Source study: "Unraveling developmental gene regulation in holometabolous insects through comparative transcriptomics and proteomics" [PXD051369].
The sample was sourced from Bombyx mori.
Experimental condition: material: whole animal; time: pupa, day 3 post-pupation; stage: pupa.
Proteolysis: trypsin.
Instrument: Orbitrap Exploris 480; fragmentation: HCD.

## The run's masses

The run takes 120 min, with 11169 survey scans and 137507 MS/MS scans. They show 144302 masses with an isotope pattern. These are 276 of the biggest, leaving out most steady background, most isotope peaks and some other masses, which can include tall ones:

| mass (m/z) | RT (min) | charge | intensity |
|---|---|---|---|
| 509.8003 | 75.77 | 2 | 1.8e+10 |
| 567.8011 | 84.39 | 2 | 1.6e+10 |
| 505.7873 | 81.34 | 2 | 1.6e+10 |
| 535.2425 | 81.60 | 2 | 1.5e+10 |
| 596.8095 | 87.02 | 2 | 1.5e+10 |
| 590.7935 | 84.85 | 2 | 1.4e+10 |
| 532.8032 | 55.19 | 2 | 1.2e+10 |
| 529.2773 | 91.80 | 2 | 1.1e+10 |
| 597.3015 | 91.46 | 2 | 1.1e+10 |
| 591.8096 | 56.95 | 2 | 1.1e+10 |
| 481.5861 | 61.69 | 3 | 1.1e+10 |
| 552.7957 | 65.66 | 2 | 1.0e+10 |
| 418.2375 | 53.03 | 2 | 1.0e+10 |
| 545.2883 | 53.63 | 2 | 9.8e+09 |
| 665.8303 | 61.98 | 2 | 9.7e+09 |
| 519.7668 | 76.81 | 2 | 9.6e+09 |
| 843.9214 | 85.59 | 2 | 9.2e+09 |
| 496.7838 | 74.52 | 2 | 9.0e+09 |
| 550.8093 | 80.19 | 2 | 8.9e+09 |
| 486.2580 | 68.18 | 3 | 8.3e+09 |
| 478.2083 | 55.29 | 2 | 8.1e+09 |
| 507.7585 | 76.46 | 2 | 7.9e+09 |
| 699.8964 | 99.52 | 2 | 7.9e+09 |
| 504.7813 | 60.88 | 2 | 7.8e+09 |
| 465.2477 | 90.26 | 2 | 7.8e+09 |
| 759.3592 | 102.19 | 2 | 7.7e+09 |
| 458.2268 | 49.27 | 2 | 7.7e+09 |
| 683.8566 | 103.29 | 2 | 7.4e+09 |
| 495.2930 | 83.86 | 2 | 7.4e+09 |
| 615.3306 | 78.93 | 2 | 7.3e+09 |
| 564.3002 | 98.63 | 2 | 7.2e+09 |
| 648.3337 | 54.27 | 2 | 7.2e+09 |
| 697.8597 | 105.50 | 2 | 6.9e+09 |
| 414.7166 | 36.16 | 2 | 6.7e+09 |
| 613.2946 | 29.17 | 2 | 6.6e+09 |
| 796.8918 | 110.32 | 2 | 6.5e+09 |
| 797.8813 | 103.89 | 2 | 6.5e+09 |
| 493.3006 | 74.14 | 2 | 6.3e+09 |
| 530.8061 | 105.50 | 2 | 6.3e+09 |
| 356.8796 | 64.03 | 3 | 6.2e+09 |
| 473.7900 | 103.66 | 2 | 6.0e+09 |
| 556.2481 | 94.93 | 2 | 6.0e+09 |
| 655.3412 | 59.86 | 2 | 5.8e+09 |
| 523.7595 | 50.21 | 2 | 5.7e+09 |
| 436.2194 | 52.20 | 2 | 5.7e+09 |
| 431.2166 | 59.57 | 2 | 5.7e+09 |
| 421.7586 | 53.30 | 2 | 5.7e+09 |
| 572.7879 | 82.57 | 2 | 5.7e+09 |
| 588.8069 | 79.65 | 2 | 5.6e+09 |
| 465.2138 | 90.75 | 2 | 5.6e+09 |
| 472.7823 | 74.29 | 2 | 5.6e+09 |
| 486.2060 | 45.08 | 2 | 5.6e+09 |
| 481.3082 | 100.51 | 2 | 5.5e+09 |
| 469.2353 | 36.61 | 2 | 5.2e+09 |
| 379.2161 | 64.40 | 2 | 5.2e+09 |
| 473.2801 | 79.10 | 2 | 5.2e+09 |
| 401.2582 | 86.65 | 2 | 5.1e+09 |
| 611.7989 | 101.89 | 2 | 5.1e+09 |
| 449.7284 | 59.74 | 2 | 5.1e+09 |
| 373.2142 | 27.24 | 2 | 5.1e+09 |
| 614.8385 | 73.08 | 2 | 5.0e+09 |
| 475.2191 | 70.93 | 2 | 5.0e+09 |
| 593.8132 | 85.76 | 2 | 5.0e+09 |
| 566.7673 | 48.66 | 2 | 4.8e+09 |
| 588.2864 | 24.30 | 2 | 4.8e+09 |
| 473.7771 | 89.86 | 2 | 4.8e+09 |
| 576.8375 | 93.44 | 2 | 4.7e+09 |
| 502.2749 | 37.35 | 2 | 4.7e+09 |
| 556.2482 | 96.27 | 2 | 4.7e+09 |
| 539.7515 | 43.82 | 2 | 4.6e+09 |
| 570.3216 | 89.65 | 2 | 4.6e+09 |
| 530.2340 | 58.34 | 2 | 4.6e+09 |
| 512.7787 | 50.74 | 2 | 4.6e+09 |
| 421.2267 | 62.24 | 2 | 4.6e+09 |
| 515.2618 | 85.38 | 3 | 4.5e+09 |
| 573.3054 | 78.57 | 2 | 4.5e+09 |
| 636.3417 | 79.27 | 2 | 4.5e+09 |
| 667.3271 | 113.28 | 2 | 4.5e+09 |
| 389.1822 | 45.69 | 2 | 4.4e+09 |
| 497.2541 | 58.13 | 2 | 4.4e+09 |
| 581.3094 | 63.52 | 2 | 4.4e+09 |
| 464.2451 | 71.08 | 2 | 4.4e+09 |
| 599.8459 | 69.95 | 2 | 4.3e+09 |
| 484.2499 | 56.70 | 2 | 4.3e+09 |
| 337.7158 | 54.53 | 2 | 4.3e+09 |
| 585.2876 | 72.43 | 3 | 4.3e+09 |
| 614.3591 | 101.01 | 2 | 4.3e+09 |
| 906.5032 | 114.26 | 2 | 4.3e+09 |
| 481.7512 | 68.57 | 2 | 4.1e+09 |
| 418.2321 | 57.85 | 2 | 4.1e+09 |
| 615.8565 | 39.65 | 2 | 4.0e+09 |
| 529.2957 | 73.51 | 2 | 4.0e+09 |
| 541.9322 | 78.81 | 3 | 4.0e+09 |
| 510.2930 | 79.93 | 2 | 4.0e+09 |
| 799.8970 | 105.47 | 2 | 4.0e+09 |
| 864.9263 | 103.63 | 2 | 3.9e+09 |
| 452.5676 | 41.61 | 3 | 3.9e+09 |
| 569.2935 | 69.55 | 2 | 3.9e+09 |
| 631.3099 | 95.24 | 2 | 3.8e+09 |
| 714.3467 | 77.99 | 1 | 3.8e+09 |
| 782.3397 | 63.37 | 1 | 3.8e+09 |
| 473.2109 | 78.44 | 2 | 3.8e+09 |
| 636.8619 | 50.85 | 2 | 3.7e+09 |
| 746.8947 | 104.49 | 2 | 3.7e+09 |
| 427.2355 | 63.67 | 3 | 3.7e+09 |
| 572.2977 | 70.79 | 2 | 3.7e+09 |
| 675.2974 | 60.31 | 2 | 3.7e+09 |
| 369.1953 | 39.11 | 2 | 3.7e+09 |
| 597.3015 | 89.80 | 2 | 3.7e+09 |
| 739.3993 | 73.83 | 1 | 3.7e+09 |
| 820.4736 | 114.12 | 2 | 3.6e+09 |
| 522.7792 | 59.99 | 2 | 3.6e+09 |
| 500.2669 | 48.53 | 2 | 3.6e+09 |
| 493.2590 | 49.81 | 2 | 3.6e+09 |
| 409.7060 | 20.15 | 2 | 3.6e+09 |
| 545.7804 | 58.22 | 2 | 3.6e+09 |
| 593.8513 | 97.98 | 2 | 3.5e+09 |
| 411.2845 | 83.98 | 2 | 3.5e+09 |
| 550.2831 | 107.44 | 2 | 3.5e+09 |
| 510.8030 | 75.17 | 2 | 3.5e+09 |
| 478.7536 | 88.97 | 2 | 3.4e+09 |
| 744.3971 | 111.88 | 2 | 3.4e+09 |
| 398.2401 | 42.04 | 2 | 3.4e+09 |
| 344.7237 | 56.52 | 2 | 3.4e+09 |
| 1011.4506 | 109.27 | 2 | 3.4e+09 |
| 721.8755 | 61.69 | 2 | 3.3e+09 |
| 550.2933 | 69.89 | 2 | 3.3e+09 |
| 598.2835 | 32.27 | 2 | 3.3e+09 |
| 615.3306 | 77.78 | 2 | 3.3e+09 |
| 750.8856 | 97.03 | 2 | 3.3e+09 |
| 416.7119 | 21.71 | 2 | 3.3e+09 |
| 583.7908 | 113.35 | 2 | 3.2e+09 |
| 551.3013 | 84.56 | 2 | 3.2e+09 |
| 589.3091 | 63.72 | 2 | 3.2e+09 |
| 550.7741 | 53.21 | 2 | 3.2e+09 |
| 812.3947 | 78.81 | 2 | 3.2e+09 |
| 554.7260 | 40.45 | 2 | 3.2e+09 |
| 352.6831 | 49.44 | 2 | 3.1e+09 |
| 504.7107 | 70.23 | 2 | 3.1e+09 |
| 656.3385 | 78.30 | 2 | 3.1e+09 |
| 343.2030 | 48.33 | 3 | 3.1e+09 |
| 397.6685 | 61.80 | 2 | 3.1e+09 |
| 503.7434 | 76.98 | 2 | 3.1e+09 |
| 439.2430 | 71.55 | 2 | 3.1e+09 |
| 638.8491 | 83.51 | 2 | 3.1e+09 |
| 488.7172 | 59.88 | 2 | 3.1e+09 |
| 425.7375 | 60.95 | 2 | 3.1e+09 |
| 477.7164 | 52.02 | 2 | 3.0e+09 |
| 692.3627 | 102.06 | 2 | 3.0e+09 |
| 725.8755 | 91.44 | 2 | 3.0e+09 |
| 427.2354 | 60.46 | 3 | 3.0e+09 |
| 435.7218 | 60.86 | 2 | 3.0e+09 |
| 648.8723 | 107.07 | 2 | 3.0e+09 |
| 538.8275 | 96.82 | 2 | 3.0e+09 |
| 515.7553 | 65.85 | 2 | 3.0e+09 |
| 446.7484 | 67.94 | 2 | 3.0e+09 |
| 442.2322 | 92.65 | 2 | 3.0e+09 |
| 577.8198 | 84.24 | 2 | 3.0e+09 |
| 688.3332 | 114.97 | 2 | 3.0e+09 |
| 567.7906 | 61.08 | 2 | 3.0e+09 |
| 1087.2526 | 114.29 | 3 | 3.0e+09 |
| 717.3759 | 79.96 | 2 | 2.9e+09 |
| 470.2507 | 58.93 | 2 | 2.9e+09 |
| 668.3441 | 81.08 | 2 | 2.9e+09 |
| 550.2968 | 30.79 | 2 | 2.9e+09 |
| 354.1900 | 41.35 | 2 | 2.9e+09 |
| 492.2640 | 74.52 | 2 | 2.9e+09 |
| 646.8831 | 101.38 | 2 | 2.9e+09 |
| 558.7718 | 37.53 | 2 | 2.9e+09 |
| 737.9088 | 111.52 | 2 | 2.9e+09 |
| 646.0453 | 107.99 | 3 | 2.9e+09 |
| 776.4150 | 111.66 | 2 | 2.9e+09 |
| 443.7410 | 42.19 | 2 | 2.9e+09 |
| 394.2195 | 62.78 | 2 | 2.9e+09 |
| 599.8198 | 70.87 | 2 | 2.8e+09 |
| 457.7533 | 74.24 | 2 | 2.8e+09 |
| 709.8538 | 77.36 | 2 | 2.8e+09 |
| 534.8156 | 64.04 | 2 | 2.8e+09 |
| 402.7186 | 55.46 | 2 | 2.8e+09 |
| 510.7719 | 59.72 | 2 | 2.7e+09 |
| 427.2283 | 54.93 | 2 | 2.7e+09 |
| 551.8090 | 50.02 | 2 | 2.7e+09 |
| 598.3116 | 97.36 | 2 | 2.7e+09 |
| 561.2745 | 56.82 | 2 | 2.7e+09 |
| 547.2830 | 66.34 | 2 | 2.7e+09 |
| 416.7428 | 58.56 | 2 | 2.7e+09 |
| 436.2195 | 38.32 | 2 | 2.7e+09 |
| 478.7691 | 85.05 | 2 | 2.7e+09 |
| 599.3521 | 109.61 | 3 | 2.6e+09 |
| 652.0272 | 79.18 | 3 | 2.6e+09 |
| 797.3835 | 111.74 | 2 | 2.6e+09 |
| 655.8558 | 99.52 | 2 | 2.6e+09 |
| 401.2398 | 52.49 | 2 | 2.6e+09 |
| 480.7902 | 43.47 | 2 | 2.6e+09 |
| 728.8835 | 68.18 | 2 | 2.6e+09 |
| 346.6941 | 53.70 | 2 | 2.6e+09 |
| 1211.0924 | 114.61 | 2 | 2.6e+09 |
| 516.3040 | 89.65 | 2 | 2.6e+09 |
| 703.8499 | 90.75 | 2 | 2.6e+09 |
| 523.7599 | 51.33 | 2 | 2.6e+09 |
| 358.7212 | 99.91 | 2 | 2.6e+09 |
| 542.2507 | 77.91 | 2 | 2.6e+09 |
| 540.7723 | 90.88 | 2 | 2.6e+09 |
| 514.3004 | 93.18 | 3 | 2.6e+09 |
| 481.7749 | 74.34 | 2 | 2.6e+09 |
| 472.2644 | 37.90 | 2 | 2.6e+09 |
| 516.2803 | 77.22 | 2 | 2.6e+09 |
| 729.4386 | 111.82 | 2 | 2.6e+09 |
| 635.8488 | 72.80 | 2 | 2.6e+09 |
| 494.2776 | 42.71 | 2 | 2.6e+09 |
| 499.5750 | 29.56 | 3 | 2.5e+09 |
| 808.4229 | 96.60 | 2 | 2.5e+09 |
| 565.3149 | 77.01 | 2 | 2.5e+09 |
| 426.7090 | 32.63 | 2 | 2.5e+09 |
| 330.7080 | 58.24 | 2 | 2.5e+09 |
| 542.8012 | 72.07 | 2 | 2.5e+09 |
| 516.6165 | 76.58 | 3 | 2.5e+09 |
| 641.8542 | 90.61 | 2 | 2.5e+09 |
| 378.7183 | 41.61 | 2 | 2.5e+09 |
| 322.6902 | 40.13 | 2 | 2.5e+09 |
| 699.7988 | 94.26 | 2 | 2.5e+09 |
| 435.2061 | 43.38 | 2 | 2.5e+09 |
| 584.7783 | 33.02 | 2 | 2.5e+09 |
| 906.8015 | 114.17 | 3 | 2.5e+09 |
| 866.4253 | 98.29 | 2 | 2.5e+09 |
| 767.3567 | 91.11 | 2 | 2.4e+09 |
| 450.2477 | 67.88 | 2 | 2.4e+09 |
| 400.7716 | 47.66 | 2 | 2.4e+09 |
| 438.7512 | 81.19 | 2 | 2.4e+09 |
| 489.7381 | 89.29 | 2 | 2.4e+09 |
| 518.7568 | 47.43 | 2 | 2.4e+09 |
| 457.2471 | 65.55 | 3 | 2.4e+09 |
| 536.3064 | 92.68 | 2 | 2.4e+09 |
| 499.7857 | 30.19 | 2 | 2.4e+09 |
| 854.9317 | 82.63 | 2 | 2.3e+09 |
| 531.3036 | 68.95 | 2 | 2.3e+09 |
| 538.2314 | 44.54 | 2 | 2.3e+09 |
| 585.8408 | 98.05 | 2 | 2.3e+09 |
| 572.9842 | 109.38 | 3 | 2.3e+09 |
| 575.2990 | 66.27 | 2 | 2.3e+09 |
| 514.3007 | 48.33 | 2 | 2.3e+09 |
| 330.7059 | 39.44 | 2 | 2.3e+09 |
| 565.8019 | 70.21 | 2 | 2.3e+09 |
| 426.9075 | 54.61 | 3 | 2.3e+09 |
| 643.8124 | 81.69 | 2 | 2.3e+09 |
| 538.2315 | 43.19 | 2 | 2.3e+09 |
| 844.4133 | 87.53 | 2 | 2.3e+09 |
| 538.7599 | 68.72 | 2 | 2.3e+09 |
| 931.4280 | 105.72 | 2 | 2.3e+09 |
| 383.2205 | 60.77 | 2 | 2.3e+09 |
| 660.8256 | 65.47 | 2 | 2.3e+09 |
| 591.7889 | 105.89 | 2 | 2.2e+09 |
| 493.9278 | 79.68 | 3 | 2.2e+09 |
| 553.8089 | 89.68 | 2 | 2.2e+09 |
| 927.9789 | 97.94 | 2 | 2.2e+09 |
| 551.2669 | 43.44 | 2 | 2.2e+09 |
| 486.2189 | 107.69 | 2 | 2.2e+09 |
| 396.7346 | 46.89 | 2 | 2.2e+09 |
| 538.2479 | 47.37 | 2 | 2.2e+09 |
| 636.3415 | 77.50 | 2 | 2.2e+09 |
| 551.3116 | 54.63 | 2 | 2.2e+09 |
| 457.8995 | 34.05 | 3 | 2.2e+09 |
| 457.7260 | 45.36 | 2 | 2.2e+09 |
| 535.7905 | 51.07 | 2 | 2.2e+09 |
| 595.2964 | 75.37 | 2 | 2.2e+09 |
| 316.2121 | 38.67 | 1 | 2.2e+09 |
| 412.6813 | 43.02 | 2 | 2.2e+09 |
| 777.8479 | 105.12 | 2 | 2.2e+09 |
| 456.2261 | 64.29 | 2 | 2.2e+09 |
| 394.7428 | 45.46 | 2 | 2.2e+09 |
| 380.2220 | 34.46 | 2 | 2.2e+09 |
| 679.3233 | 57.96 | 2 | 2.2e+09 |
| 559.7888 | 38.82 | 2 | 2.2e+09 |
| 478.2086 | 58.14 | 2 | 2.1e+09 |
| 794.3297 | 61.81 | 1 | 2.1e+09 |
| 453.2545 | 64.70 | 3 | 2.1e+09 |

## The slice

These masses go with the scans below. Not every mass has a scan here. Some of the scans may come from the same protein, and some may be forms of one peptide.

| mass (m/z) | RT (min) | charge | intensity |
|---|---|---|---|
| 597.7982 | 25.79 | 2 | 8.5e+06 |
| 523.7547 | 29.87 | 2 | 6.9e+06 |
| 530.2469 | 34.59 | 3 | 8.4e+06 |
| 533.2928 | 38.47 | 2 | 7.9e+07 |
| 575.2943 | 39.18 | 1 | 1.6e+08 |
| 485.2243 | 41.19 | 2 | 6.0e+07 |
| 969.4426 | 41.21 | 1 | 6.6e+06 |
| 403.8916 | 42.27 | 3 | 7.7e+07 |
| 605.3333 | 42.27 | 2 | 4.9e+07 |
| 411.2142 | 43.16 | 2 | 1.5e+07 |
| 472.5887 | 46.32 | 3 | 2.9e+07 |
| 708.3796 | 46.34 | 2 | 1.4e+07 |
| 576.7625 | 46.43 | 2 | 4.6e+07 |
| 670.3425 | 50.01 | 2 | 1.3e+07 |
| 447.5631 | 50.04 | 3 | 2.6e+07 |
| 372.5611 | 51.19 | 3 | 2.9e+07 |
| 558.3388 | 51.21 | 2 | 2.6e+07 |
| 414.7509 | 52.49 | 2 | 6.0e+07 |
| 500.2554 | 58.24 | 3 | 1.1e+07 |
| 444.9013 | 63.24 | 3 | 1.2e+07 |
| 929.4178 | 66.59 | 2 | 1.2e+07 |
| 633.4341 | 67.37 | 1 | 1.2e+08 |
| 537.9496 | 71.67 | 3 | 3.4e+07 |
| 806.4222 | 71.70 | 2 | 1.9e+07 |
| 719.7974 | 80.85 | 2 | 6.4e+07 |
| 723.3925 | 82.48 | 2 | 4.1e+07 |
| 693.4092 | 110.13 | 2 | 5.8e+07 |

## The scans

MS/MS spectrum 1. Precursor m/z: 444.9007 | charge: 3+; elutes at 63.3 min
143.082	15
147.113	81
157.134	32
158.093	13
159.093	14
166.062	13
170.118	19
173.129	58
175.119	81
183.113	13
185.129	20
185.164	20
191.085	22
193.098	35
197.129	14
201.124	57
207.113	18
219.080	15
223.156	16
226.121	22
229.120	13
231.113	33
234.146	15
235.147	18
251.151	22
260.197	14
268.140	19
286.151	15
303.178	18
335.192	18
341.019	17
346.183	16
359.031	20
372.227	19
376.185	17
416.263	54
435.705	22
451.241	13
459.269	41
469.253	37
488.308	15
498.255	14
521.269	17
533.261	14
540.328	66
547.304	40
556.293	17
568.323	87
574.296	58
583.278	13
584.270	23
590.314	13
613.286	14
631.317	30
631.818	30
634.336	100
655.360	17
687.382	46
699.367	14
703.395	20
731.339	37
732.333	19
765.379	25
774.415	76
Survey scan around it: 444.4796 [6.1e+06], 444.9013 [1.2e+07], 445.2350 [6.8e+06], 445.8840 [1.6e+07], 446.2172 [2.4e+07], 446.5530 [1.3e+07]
Identified fragments: 175.119: y1 | 303.178: y2 | 416.263: y3 | 547.304: y4 | 634.336: y5 | 765.379: y6 | 469.253: b4 | 568.323: b5 | 699.367: b6 | 158.093: y1-NH3 | 286.151: y2-NH3 | 268.140: b2-NH3 | 451.241: b4-H2O | 540.328: a5
Candidate sequences:
1. QRPSVMSMLQR [confident]
Likely also present: LSLDINGR, charge 2, m/z 444.25; its peaks: 201.124: b2 | 346.183: y3 | 459.269: y4 | 574.296: y5 | 687.382: y6 | 774.415: y7

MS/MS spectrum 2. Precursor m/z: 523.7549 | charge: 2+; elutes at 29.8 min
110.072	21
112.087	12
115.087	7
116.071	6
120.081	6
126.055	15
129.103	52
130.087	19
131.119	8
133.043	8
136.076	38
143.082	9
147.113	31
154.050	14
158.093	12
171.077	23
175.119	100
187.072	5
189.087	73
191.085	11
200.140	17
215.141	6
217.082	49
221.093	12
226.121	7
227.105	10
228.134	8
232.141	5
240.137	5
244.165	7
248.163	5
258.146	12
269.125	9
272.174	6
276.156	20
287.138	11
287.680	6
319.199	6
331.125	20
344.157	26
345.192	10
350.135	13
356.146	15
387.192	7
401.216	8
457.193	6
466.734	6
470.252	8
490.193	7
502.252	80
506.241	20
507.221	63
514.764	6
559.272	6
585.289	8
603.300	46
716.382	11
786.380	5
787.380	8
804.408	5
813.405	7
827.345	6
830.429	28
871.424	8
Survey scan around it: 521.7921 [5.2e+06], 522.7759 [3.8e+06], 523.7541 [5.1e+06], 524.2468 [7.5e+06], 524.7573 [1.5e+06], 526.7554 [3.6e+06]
Identified fragments: 147.113: y1 | 276.156: y2 | 502.252: y4 | 603.300: y5 | 716.382: y6 | 830.429: y7 | 217.082: b2 | 331.125: b3 | 129.103: y1-H2O | 130.087: y1-NH3 | 258.146: y2-H2O | 387.192: y3-H2O | 585.289: y5-H2O | 813.405: y7-NH3 | 189.087: a2 | 356.146: PEE internal | 457.193: TPEE internal
Candidate sequences:
1. SENITPEEK [confident]

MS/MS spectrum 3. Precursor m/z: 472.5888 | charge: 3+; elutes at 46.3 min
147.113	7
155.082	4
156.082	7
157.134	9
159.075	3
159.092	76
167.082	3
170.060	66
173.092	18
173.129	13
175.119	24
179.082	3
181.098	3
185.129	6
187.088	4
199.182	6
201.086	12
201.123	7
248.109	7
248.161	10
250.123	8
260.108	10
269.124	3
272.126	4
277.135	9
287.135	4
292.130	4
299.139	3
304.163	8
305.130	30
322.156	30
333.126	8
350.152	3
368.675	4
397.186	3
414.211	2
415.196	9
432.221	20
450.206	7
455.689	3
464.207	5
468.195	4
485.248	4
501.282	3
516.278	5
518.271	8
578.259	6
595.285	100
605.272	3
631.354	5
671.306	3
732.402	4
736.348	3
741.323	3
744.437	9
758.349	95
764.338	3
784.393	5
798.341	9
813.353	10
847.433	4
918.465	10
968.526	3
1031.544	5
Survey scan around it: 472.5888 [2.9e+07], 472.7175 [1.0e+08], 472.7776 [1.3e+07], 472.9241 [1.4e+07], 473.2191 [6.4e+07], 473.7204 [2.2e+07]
Identified fragments: 147.113: y1 | 248.161: y2 | 732.402: y6 | 847.433: y7 | 918.465: y8 | 1031.544: y9 | 516.278: y9++ | 201.086: b2 | 272.126: b3 | 173.092: a2
Candidate sequences:
1. AEALLADNRVDTK [fairly confident]

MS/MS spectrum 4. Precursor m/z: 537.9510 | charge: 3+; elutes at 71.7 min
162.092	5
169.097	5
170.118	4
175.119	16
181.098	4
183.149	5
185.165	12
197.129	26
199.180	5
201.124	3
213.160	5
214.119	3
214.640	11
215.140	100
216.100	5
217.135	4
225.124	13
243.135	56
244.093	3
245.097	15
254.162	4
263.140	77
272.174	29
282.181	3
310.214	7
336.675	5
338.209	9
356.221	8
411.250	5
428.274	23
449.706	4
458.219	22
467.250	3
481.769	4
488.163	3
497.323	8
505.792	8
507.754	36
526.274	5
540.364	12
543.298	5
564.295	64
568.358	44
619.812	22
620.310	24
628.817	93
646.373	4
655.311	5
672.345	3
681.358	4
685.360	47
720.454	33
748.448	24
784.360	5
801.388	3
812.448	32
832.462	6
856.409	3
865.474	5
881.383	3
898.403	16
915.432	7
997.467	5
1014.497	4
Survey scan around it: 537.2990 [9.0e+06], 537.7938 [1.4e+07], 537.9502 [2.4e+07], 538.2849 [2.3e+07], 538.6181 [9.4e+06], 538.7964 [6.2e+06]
Identified fragments: 175.119: y1 | 272.174: y2 | 428.274: y3 | 214.640: y3++ | 543.298: y4 | 672.345: y5 | 336.675: y5++ | 801.388: y6 | 915.432: y7 | 458.219: y7++ | 1014.497: y8 | 507.754: y8++ | 564.295: y9++ | 628.817: y10++ | 685.360: y11++ | 243.135: b2 | 356.221: b3 | 254.162: y2-H2O | 411.250: y3-NH3 | 526.274: y4-NH3 | 784.360: y6-NH3 | 898.403: y7-NH3 | 449.706: y7-NH3++ | 997.467: y8-NH3 | 619.812: y10-H2O++ | 225.124: b2-H2O | 338.209: b3-H2O | 467.250: b4-H2O | 215.140: a2 | 185.165: LV-CO internal | 213.160: LV internal | 214.119: VN internal | 216.100: NE-CO internal | 244.093: NE internal | 488.163: NEED internal | 620.310: y10-H2O++ iso1
Candidate sequences:
1. ELIELVNEEDRPR [confident]

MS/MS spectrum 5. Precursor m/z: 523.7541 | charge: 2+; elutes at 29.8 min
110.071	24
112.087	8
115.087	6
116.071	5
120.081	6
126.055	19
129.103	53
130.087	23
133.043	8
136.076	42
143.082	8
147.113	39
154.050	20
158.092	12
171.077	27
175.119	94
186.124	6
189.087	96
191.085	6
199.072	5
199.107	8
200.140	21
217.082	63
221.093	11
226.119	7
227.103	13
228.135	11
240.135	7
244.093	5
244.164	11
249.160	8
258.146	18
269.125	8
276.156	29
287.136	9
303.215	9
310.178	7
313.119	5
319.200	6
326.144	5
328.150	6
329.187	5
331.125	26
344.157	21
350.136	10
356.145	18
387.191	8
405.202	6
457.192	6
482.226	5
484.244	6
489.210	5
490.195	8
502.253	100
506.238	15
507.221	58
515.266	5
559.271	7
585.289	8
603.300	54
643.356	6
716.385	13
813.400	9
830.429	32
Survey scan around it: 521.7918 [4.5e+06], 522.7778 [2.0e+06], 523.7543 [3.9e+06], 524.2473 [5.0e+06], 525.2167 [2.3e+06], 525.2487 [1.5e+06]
The same precursor as scan 2 and at about the same time. Recurring here: scan 2's b2, b3, y1, y2, y4, y5, y6 and y7.
Identified fragments: 147.113: y1 | 276.156: y2 | 405.202: y3 | 502.253: y4 | 603.300: y5 | 716.385: y6 | 830.429: y7 | 217.082: b2 | 331.125: b3 | 129.103: y1-H2O | 130.087: y1-NH3 | 258.146: y2-H2O | 387.191: y3-H2O | 484.244: y4-H2O | 585.289: y5-H2O | 813.400: y7-NH3 | 199.072: b2-H2O | 313.119: b3-H2O | 189.087: a2 | 199.107: TP internal | 200.140: NI-CO internal | 227.103: PE internal | 228.135: NI internal | 244.093: EN internal | 328.150: TPE internal | 356.145: PEE internal | 457.192: TPEE internal
Candidate sequences:
1. SENITPEEK [confident]

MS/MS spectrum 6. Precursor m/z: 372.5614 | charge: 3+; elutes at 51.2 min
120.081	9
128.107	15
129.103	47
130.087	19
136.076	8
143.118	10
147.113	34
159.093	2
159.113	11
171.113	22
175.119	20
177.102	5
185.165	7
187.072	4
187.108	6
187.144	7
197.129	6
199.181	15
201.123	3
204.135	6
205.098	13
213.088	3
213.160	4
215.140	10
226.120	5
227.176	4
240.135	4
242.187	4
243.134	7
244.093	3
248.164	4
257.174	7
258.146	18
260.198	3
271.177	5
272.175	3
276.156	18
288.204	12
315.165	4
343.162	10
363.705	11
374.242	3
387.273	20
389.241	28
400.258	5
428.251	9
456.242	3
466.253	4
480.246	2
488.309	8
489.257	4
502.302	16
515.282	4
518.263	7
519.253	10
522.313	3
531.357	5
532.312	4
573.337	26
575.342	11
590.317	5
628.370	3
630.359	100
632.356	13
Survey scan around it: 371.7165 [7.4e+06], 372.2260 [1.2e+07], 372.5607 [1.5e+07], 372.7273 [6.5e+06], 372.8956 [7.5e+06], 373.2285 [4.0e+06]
Identified fragments: 147.113: y1 | 276.156: y2 | 389.241: y3 | 488.309: y4 | 575.342: y5 | 242.187: b2 | 428.251: b4 | 628.370: b6 | 129.103: y1-H2O | 130.087: y1-NH3 | 258.146: y2-H2O | 400.258: a4 | 315.165: KGE internal
Candidate sequences:
1. LKGEISVLEK [confident]

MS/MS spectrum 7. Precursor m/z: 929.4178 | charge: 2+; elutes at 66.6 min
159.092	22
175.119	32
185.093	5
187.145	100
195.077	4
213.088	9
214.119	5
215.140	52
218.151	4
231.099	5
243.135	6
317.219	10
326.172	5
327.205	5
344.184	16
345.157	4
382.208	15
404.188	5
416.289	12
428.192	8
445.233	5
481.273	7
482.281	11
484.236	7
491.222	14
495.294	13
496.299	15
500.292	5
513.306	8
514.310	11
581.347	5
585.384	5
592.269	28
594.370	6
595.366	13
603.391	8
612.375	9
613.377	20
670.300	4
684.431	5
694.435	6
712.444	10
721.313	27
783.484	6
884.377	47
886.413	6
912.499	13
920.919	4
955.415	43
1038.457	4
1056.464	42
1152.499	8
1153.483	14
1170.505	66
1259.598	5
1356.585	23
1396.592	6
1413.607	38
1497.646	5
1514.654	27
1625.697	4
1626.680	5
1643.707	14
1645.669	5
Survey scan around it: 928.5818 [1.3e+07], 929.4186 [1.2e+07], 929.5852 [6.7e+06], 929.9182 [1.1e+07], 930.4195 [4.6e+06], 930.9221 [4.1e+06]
Identified fragments: 175.119: y1 | 404.188: y3 | 491.222: y4 | 592.269: y5 | 721.313: y6 | 884.377: y7 | 955.415: y8 | 1056.464: y9 | 1170.505: y10 | 1356.585: y11 | 1413.607: y12 | 1514.654: y13 | 1643.707: y14 | 215.140: b2 | 344.184: b3 | 445.233: b4 | 1038.457: y9-H2O | 1152.499: y10-H2O | 1153.483: y10-NH3 | 1396.592: y12-NH3 | 1625.697: y14-H2O | 1626.680: y14-NH3 | 326.172: b3-H2O | 484.236: b5-H2O | 187.145: a2 | 213.088: ET-H2O internal | 231.099: ET internal | 243.135: LE internal | 345.157: TGW internal | 159.092: imm W
Candidate sequences:
1. TLETGWNTAYETSNDR [confident]

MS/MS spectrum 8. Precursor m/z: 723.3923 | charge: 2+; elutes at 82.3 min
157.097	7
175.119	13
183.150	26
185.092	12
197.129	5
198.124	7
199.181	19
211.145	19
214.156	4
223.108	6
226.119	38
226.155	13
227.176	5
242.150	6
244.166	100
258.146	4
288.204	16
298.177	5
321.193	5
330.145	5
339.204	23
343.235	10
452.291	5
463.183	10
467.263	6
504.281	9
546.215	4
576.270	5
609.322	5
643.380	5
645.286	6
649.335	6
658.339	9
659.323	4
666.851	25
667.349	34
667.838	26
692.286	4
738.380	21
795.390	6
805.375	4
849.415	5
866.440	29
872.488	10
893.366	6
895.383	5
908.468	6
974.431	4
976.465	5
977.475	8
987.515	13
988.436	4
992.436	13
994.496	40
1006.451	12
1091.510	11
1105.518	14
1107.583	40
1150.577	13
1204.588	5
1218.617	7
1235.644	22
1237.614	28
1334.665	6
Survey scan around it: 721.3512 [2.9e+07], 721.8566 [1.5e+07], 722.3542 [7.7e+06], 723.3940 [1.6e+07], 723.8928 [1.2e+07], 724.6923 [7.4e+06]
Identified fragments: 175.119: y1 | 288.204: y2 | 504.281: y4 | 667.349: y5 | 738.380: y6 | 866.440: y7 | 994.496: y8 | 1107.583: y9 | 1235.644: y10 | 666.851: y11++ | 211.145: b2 | 339.204: b3 | 452.291: b4 | 649.335: y5-H2O | 849.415: y7-NH3 | 977.475: y8-NH3 | 1218.617: y10-NH3 | 609.322: y10-H2O++ | 658.339: y11-NH3++ | 321.193: b3-H2O | 183.150: a2 | 198.124: PQ-CO internal | 214.156: QL-CO internal | 226.119: PQ internal | 242.150: QL internal | 467.263: PQLQ internal
Candidate sequences:
1. LPQLQQAYSELR [confident]

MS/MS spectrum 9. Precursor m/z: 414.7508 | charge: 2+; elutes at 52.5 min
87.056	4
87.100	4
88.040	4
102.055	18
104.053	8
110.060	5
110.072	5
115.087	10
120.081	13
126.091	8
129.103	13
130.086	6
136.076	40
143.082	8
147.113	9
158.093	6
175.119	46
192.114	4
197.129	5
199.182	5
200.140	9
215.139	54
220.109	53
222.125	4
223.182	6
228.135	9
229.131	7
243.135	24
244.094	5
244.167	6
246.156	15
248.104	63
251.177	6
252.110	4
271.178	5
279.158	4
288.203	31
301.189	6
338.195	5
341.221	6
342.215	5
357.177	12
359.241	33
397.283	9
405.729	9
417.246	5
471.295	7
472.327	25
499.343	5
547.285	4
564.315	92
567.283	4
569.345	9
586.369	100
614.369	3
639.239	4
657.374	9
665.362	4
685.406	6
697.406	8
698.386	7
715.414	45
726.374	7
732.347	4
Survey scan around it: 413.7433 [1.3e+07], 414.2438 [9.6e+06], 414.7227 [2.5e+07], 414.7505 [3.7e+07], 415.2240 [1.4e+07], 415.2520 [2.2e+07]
Identified fragments: 175.119: y1 | 246.156: y2 | 359.241: y3 | 472.327: y4 | 586.369: y5 | 715.414: y6 | 243.135: b2 | 357.177: b3 | 158.093: y1-NH3 | 229.131: y2-NH3 | 342.215: y3-NH3 | 569.345: y5-NH3 | 697.406: y6-H2O | 698.386: y6-NH3 | 215.139: a2 | 200.140: NL-CO internal | 228.135: NL internal | 244.094: EN internal | 341.221: NLI internal | 87.056: imm N | 102.055: imm E
Candidate sequences:
1. LENLIAR [leaning]
2. LENLLAR [doubtful]
Mass alone cannot separate the I and L versions.

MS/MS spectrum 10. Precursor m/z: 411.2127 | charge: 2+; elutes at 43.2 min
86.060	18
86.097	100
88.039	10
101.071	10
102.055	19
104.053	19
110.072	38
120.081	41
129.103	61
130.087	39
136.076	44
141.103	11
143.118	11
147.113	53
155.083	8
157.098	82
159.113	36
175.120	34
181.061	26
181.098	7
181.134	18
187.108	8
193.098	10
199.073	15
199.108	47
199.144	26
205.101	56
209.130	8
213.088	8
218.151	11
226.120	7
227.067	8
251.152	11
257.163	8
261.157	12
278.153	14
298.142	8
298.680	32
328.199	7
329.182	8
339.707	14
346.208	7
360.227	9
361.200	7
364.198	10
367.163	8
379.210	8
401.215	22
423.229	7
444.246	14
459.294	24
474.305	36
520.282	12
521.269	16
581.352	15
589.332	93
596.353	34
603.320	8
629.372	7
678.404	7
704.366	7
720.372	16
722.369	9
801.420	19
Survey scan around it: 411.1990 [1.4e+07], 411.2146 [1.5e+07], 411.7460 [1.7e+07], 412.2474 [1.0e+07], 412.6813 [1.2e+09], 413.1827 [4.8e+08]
Identified fragments: 175.120: y1 | 474.305: y4 | 589.332: y5 | 720.372: y6 | 257.163: y2-NH3 | 205.101: a2 | 86.097: imm L/I | 88.039: imm D | 104.053: imm M
Candidate sequences:
1. TMDSIVR [fairly confident]

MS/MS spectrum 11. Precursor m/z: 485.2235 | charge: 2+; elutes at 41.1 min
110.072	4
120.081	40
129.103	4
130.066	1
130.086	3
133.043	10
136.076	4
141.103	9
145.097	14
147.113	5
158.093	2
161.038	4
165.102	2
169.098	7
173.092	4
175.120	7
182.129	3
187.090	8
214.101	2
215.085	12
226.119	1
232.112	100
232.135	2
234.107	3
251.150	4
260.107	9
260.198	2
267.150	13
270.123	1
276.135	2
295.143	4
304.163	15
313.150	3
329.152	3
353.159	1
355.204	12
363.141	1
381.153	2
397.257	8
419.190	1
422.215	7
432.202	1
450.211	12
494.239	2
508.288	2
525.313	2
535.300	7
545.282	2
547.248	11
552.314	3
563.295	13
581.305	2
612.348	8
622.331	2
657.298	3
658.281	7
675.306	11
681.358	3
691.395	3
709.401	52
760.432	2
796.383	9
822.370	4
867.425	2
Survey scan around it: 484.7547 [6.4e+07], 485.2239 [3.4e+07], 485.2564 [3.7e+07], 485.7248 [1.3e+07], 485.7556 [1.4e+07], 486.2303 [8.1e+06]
Identified fragments: 175.120: y1 | 304.163: y2 | 419.190: y3 | 547.248: y5 | 675.306: y6 | 822.370: y7 | 295.143: b2 | 158.093: y1-NH3 | 657.298: y6-H2O | 658.281: y6-NH3 | 329.152: y6-H2O++ | 267.150: a2 | 120.081: imm F
Candidate sequences:
1. FFQGADER [confident]

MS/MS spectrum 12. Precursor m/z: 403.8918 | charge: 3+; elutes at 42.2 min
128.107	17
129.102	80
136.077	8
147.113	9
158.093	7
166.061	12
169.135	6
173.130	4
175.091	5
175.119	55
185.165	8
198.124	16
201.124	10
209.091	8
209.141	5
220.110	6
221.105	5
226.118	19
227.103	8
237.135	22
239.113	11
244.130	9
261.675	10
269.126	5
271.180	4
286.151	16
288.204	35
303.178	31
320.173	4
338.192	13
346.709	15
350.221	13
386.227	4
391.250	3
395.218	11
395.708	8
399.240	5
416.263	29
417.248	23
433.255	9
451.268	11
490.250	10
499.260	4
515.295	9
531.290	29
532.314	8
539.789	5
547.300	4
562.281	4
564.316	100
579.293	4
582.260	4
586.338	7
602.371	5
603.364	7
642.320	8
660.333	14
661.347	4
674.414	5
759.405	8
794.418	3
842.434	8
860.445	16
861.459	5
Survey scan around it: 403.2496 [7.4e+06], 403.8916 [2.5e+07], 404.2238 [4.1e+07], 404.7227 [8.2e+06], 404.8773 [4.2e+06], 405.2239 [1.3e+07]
Identified fragments: 175.119: y1 | 303.178: y2 | 416.263: y3 | 531.290: y4 | 660.333: y5 | 759.405: y6 | 860.445: y7 | 499.260: y8++ | 350.221: b3 | 451.268: b4 | 158.093: y1-NH3 | 286.151: y2-NH3 | 399.240: y3-NH3 | 642.320: y5-H2O | 842.434: y7-H2O | 490.250: y8-H2O++ | 539.789: y9-H2O++ | 433.255: b4-H2O | 185.165: a2
Candidate sequences:
1. IVHTVEDLQR [confident]

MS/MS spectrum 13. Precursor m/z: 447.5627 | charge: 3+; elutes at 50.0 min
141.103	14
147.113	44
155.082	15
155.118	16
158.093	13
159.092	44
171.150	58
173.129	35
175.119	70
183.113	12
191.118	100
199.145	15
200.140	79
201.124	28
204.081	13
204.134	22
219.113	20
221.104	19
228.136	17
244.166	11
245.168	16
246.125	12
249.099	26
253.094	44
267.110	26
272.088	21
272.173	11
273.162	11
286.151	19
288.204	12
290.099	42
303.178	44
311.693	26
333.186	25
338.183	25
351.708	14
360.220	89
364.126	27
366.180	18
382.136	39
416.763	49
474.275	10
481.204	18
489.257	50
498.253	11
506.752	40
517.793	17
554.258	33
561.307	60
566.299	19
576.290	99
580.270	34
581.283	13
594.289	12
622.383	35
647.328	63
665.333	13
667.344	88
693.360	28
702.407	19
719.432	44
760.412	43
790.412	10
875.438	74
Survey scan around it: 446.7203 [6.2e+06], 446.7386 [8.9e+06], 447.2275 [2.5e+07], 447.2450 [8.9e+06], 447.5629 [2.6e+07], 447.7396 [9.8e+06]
Identified fragments: 175.119: y1 | 303.178: y2 | 489.257: y3 | 576.290: y4 | 647.328: y5 | 760.412: y6 | 875.438: y7 | 506.752: y8++ | 199.145: b2 | 580.270: b5 | 693.360: b6 | 158.093: y1-NH3 | 286.151: y2-NH3 | 171.150: a2 | 364.126: EHD-H2O internal | 366.180: VEH internal | 382.136: EHD internal | 481.204: VEHD internal | 159.092: imm W
Candidate sequences:
1. VVEHDLASWQR isolated at M+1 [confident]

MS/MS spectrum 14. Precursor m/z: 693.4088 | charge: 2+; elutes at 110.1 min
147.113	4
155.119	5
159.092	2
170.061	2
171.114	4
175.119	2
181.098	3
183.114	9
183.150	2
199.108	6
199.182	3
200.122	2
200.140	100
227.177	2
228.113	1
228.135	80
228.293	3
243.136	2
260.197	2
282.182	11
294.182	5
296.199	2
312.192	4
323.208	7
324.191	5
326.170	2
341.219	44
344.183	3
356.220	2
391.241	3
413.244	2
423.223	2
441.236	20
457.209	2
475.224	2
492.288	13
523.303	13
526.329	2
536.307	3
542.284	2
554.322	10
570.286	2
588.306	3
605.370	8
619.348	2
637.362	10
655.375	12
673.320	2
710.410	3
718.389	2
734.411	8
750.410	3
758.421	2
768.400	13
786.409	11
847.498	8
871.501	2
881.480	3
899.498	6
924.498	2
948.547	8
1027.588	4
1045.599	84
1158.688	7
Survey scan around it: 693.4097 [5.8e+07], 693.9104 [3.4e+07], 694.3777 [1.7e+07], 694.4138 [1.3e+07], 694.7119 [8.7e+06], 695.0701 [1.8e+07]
Identified fragments: 147.113: y1 | 260.197: y2 | 391.241: y3 | 492.288: y4 | 605.370: y5 | 734.411: y6 | 847.498: y7 | 948.547: y8 | 1045.599: y9 | 523.303: y9++ | 1158.688: y10 | 228.135: b2 | 341.219: b3 | 1027.588: y9-H2O | 323.208: b3-H2O | 324.191: b3-NH3 | 200.140: a2 | 171.114: PT-CO internal | 181.098: PT-H2O internal | 199.108: PT internal | 199.182: LI-CO internal | 227.177: LI internal | 243.136: IE internal | 294.182: IPT-H2O internal | 312.192: IPT internal | 326.170: TIE-H2O internal | 344.183: TIE internal | 356.220: IEI internal | 441.236: PTIE internal | 475.224: EITM internal | 554.322: PTIEI internal
Candidate sequences:
1. NLIPTIEITMIK [confident]

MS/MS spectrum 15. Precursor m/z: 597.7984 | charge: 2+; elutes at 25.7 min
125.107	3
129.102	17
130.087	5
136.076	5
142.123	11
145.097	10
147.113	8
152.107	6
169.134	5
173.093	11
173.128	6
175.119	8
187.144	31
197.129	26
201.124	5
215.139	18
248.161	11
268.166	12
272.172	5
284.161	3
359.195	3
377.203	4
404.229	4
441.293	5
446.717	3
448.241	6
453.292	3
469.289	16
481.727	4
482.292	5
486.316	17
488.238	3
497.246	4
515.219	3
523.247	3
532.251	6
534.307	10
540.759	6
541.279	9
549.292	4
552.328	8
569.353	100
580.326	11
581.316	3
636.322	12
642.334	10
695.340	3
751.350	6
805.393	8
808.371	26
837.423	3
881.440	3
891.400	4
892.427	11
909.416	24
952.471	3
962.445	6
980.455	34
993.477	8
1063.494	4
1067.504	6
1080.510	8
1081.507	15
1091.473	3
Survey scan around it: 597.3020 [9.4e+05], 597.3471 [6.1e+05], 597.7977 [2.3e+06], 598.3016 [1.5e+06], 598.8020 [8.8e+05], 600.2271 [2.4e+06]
Identified fragments: 175.119: y1 | 404.229: y3 | 541.279: y4 | 642.334: y5 | 805.393: y6 | 892.427: y7 | 446.717: y7++ | 993.477: y8 | 497.246: y8++ | 1080.510: y9 | 540.759: y9++ | 201.124: b2 | 488.238: y8-H2O++ | 1063.494: y9-NH3 | 532.251: y9-NH3++ | 284.161: b3-H2O | 173.128: a2 | 136.076: imm Y | 1081.507: y9 iso1
Candidate sequences:
1. ISTSYTHQTR isolated at M+1 [confident]

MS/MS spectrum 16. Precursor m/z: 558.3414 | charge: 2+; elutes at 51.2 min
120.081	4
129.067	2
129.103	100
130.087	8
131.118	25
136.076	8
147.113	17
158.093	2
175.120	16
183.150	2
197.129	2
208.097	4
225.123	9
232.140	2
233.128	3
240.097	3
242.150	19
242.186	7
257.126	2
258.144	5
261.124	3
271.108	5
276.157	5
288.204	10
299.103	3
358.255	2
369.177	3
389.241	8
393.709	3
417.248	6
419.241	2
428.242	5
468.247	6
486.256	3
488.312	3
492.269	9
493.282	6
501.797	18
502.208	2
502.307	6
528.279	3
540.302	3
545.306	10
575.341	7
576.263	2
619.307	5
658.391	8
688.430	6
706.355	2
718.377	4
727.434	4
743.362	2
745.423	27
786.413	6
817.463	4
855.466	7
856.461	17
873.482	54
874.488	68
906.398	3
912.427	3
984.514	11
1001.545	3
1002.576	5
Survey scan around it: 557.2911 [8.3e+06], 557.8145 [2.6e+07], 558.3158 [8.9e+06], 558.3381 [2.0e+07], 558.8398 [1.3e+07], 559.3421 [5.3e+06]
The same neutral mass as scan 6, in a different charge state and at about the same time. The peaks in common include scan 6's b2, y1, y2, y3, y4 and y5.
Identified fragments: 147.113: y1 | 276.157: y2 | 389.241: y3 | 488.312: y4 | 575.341: y5 | 688.430: y6 | 817.463: y7 | 874.488: y8 | 1002.576: y9 | 501.797: y9++ | 242.186: b2 | 727.434: b7 | 129.103: y1-H2O | 130.087: y1-NH3 | 258.144: y2-H2O | 493.282: y9-NH3++
Candidate sequences:
1. LKGEISVLEK [fairly confident]
Likely also present: LQQSLQELR, charge 2, m/z 557.82; its peaks: 175.120: y1 | 242.150: b2 | 288.204: y2 | 417.248: y3 | 545.306: y4 | 658.391: y5 | 745.423: y6 | 873.482: y7 | 1001.545: y8

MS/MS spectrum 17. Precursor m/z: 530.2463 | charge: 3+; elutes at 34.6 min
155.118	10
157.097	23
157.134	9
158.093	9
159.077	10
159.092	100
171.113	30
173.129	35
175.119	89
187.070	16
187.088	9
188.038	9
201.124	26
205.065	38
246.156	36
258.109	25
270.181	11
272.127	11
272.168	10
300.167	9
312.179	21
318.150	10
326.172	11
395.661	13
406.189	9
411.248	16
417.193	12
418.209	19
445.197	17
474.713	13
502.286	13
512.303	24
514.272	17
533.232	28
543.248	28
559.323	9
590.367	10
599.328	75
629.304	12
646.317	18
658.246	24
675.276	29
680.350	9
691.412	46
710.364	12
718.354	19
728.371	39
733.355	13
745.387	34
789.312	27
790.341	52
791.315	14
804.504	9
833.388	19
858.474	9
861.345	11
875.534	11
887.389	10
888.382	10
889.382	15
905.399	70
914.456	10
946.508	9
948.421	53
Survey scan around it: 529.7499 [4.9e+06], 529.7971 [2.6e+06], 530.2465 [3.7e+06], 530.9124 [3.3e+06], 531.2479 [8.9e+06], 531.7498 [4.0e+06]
Identified fragments: 175.119: y1 | 312.179: y2 | 411.248: y3 | 599.328: y5 | 300.167: y5++ | 728.371: y6 | 914.456: y7 | 675.276: b5 | 158.093: y1-NH3 | 710.364: y6-H2O | 658.246: b5-NH3 | 159.092: imm W
Candidate sequences:
1. KC[+57.0215]EQEWESTVHR [confident]
Likely also present: GLVMDHAC[+57.0215]R, charge 2, m/z 529.75; its peaks: 171.113: b2 | 270.181: b3 | 406.189: y3 | 543.248: y4 | 789.312: y6 | 888.382: y7

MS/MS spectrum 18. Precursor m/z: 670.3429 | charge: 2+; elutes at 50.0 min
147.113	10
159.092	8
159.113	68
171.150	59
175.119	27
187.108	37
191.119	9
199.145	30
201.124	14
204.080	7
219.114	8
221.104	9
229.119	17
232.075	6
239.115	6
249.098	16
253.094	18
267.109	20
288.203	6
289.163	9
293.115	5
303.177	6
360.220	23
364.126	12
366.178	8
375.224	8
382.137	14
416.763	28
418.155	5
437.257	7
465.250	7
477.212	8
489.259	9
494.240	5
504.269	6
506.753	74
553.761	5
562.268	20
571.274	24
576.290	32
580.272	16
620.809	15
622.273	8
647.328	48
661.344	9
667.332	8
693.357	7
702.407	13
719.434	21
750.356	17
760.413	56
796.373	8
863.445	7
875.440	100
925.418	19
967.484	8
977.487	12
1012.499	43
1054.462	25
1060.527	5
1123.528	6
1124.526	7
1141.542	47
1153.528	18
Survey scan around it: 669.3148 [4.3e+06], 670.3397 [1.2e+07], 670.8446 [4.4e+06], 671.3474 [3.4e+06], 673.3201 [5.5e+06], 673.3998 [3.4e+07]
Identified fragments: 175.119: y1 | 303.177: y2 | 489.259: y3 | 576.290: y4 | 647.328: y5 | 760.413: y6 | 875.440: y7 | 1012.499: y8 | 506.753: y8++ | 1141.542: y9 | 571.274: y9++ | 620.809: y10++ | 199.145: b2 | 465.250: b4 | 580.272: b5 | 693.357: b6 | 1123.528: y9-H2O | 562.268: b5-H2O | 171.150: a2 | 661.344: precursor-H2O++ | 201.124: VE-CO internal | 229.119: VE internal | 239.115: EH-CO internal | 249.098: EH-H2O internal | 253.094: HD internal | 267.109: EH internal | 364.126: EHD-H2O internal | 366.178: VEH internal | 382.137: EHD internal | 159.092: imm W | 1124.526: y9-H2O iso1
Candidate sequences:
1. VVEHDLASWQR [confident]
Likely also present: SVVEEEYEVEK, charge 2, m/z 670.32; its peaks: 147.113: y1 | 187.108: b2 | 375.224: y3 | 504.269: y4 | 667.332: y5 | 796.373: y6 | 925.418: y7 | 1054.462: y8 | 1153.528: y9

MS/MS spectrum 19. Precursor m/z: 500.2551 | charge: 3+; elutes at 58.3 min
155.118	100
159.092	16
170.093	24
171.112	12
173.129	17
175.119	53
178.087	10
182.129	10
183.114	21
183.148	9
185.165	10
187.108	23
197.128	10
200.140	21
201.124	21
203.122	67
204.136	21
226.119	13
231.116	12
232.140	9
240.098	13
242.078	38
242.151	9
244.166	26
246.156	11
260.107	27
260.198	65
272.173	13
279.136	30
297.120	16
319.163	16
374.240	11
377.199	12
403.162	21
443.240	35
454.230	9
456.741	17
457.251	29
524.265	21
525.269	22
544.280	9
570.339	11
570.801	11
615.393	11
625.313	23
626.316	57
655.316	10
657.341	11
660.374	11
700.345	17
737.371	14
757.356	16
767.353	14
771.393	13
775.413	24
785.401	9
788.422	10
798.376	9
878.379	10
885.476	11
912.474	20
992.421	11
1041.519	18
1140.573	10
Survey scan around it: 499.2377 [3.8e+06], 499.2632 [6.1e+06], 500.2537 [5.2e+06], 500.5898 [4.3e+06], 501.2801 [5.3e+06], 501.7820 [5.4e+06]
Identified fragments: 260.198: y2 | 374.240: y3 | 615.393: y5 | 775.413: y6 | 912.474: y7 | 456.741: y7++ | 1041.519: y8 | 1140.573: y9 | 570.801: y9++ | 700.345: y11++ | 231.116: b2 | 626.316: y10-NH3++ | 203.122: a2
Candidate sequences:
1. VMQVEHC[+57.0215]LQNLK [confident]

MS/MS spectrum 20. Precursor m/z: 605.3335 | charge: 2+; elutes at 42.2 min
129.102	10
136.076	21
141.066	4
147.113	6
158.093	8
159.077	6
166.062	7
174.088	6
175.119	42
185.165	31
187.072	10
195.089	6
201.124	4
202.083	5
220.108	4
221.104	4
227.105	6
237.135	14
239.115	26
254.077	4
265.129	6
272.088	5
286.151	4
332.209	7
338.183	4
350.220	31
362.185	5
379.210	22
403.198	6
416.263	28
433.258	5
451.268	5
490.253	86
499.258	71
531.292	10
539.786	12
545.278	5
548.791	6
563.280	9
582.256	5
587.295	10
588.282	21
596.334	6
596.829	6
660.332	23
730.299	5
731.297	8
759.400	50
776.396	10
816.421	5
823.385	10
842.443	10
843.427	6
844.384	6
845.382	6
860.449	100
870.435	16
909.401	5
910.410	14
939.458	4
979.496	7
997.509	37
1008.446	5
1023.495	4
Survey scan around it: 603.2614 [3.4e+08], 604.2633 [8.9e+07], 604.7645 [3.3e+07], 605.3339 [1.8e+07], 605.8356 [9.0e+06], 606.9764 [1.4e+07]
The same neutral mass as scan 12, in a different charge state and at about the same time. Recurring here: scan 12's b4, y1, y3, y4, y5, y6, y7 and y8++.
Identified fragments: 175.119: y1 | 416.263: y3 | 531.292: y4 | 660.332: y5 | 759.400: y6 | 860.449: y7 | 997.509: y8 | 499.258: y8++ | 548.791: y9++ | 350.220: b3 | 451.268: b4 | 158.093: y1-NH3 | 286.151: y2-NH3 | 842.443: y7-H2O | 843.427: y7-NH3 | 979.496: y8-H2O | 490.253: y8-H2O++ | 539.786: y9-H2O++ | 332.209: b3-H2O | 433.258: b4-H2O | 776.396: b7-H2O | 185.165: a2 | 596.334: precursor-H2O++ | 201.124: TV internal | 221.104: HT-H2O internal | 237.135: VH internal | 239.115: HT internal | 338.183: VHT internal
Candidate sequences:
1. IVHTVEDLQR [confident]

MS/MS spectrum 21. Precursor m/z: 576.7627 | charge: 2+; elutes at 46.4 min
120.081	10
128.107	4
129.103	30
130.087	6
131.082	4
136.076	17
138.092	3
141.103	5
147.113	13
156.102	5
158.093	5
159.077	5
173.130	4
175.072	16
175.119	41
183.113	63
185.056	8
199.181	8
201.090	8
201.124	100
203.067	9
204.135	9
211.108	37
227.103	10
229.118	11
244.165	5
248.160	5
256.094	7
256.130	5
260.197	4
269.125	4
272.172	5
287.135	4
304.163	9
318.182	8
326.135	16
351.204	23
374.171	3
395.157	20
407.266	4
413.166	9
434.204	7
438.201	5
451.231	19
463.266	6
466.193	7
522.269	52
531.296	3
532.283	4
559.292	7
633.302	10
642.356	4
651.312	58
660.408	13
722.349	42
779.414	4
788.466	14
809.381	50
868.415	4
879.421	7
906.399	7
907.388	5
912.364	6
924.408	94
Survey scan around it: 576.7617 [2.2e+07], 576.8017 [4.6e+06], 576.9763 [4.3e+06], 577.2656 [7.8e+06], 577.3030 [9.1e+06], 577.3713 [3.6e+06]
Identified fragments: 175.119: y1 | 304.163: y2 | 451.231: y3 | 522.269: y4 | 651.312: y5 | 722.349: y6 | 809.381: y7 | 924.408: y8 | 229.118: b2 | 158.093: y1-NH3 | 287.135: y2-NH3 | 434.204: y3-NH3 | 633.302: y5-H2O | 906.399: y8-H2O | 907.388: y8-NH3 | 211.108: b2-H2O | 326.135: b3-H2O | 413.166: b4-H2O | 201.124: a2 | 131.082: SA-CO internal | 159.077: SA internal | 175.072: DS-CO internal | 185.056: DS-H2O internal | 201.090: AE internal | 203.067: DS internal | 120.081: imm F
Candidate sequences:
1. EVDSAEAFER [confident]

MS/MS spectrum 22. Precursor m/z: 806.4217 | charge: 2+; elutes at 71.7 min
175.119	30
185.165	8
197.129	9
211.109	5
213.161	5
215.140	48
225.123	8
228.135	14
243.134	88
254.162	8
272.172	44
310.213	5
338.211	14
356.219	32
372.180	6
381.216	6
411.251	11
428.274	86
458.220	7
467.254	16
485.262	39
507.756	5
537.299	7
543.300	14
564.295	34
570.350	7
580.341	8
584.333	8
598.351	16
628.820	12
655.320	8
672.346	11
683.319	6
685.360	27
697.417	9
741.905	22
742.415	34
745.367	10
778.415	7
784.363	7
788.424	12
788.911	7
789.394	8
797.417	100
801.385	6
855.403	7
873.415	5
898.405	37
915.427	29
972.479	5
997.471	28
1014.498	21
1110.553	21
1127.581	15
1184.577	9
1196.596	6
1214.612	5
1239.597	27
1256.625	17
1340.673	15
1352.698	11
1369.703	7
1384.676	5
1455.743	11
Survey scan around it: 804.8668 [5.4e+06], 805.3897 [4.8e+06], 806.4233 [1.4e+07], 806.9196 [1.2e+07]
The same neutral mass as scan 4, in a different charge state and at about the same time. Recurring here: scan 4's y6, y7, y7++, y8, y8++, y9++, y10++ and y11++.
Identified fragments: 175.119: y1 | 272.172: y2 | 428.274: y3 | 543.300: y4 | 672.346: y5 | 801.385: y6 | 915.427: y7 | 458.220: y7++ | 1014.498: y8 | 507.756: y8++ | 1127.581: y9 | 564.295: y9++ | 1256.625: y10 | 628.820: y10++ | 1369.703: y11 | 685.360: y11++ | 741.905: y12++ | 243.134: b2 | 356.219: b3 | 485.262: b4 | 598.351: b5 | 697.417: b6 | 1184.577: b10 | 1340.673: b11 | 254.162: y2-H2O | 411.251: y3-NH3 | 655.320: y5-NH3 | 784.363: y6-NH3 | 898.405: y7-NH3 | 997.471: y8-NH3 | 1110.553: y9-NH3 | 1239.597: y10-NH3 | 1352.698: y11-NH3 | 225.123: b2-H2O | 338.211: b3-H2O | 467.254: b4-H2O | 580.341: b5-H2O | 215.140: a2 | 570.350: a5 | 797.417: precursor-H2O++ | 185.165: LV-CO internal | 213.161: LV internal
Candidate sequences:
1. ELIELVNEEDRPR [confident]

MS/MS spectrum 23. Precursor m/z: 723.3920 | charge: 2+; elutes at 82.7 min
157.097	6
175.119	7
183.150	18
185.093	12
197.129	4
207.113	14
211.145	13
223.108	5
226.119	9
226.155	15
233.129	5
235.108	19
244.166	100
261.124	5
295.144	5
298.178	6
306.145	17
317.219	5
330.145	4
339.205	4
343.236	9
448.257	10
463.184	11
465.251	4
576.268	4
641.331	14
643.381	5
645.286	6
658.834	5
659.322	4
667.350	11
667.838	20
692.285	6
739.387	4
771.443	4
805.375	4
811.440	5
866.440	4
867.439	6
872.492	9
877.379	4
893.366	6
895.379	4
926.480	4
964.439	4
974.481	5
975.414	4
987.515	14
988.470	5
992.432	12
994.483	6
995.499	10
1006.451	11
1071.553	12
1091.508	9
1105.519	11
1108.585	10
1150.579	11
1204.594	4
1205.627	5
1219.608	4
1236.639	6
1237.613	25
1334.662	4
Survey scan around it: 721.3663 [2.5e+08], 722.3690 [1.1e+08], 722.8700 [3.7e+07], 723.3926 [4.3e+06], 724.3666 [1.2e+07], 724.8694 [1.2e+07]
Same precursor as scan 8 and at about the same time. Shared peaks include scan 8's b2, b3, y1, y5 and y7.
Identified fragments: 175.119: y1 | 667.350: y5 | 866.440: y7 | 211.145: b2 | 339.205: b3 | 183.150: a2
Candidate sequences:
1. LPQLQQAYSELR [fairly confident]

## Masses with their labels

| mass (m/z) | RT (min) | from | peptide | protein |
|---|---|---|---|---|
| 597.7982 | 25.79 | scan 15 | ISTSYTHQTR isolated at M+1 | Nesprin-1 (A0A8R2LZD3) |
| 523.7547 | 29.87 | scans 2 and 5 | SENITPEEK | Nesprin-1 (A0A8R2LZD3) |
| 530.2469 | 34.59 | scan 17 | KC[+57.0215]EQEWESTVHR | Nesprin-1 (A0A8R2LZD3) |
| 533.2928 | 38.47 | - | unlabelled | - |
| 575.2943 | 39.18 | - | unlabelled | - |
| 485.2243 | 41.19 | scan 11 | FFQGADER | Nesprin-1 (A0A8R2LZD3) |
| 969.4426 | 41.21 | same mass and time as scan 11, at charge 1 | FFQGADER | Nesprin-1 (A0A8R2LZD3) |
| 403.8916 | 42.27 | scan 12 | IVHTVEDLQR | Nesprin-1 (A0A8R2LZD3) |
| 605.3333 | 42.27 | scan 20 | IVHTVEDLQR | Nesprin-1 (A0A8R2LZD3) |
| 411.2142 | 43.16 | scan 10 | TMDSIVR | Nesprin-1 (A0A8R2LZD3) |
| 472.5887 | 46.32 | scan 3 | AEALLADNRVDTK | Nesprin-1 (A0A8R2LZD3) |
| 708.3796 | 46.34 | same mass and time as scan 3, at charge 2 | AEALLADNRVDTK | Nesprin-1 (A0A8R2LZD3) |
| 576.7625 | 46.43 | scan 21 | EVDSAEAFER | Nesprin-1 (A0A8R2LZD3) |
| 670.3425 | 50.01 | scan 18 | VVEHDLASWQR | Nesprin-1 (A0A8R2LZD3) |
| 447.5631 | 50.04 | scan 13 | VVEHDLASWQR isolated at M+1 | Nesprin-1 (A0A8R2LZD3) |
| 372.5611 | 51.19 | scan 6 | LKGEISVLEK | Nesprin-1 (A0A8R2LZD3) |
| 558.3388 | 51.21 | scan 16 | LKGEISVLEK | Nesprin-1 (A0A8R2LZD3) |
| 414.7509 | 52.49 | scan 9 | LENLIAR (I or L uncertain) | Nesprin-1 (A0A8R2LZD3) |
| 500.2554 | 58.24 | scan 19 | VMQVEHC[+57.0215]LQNLK | Nesprin-1 (A0A8R2LZD3) |
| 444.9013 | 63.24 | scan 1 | QRPSVMSMLQR | Nesprin-1 (A0A8R2LZD3) |
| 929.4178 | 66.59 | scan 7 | TLETGWNTAYETSNDR | Nesprin-1 (A0A8R2LZD3) |
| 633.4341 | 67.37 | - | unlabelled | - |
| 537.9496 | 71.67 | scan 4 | ELIELVNEEDRPR | Nesprin-1 (A0A8R2LZD3) |
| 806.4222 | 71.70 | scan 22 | ELIELVNEEDRPR | Nesprin-1 (A0A8R2LZD3) |
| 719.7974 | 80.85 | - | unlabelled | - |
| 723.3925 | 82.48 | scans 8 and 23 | LPQLQQAYSELR | Nesprin-1 (A0A8R2LZD3) |
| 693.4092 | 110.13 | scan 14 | NLIPTIEITMIK | Nesprin-1 (A0A8R2LZD3) |

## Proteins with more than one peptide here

- Scans 1, 2, 3, 4, 5, 6, 7, 8, 9, 10, 11, 12, 13, 14, 15, 16, 17, 18, 19, 20, 21, 22 and 23: 17 peptides of Nesprin-1 (A0A8R2LZD3). These scans cover residues 1069-1081, 1090-1097, 1108-1130, 1196-1207, 1209-1218, 1228-1239, 1274-1290, 1340-1346, 1349-1360, 1417-1427, 1447-1462, 1528-1539, 1609-1617, 1657-1666 and 1681-1691 of its 16957 residues.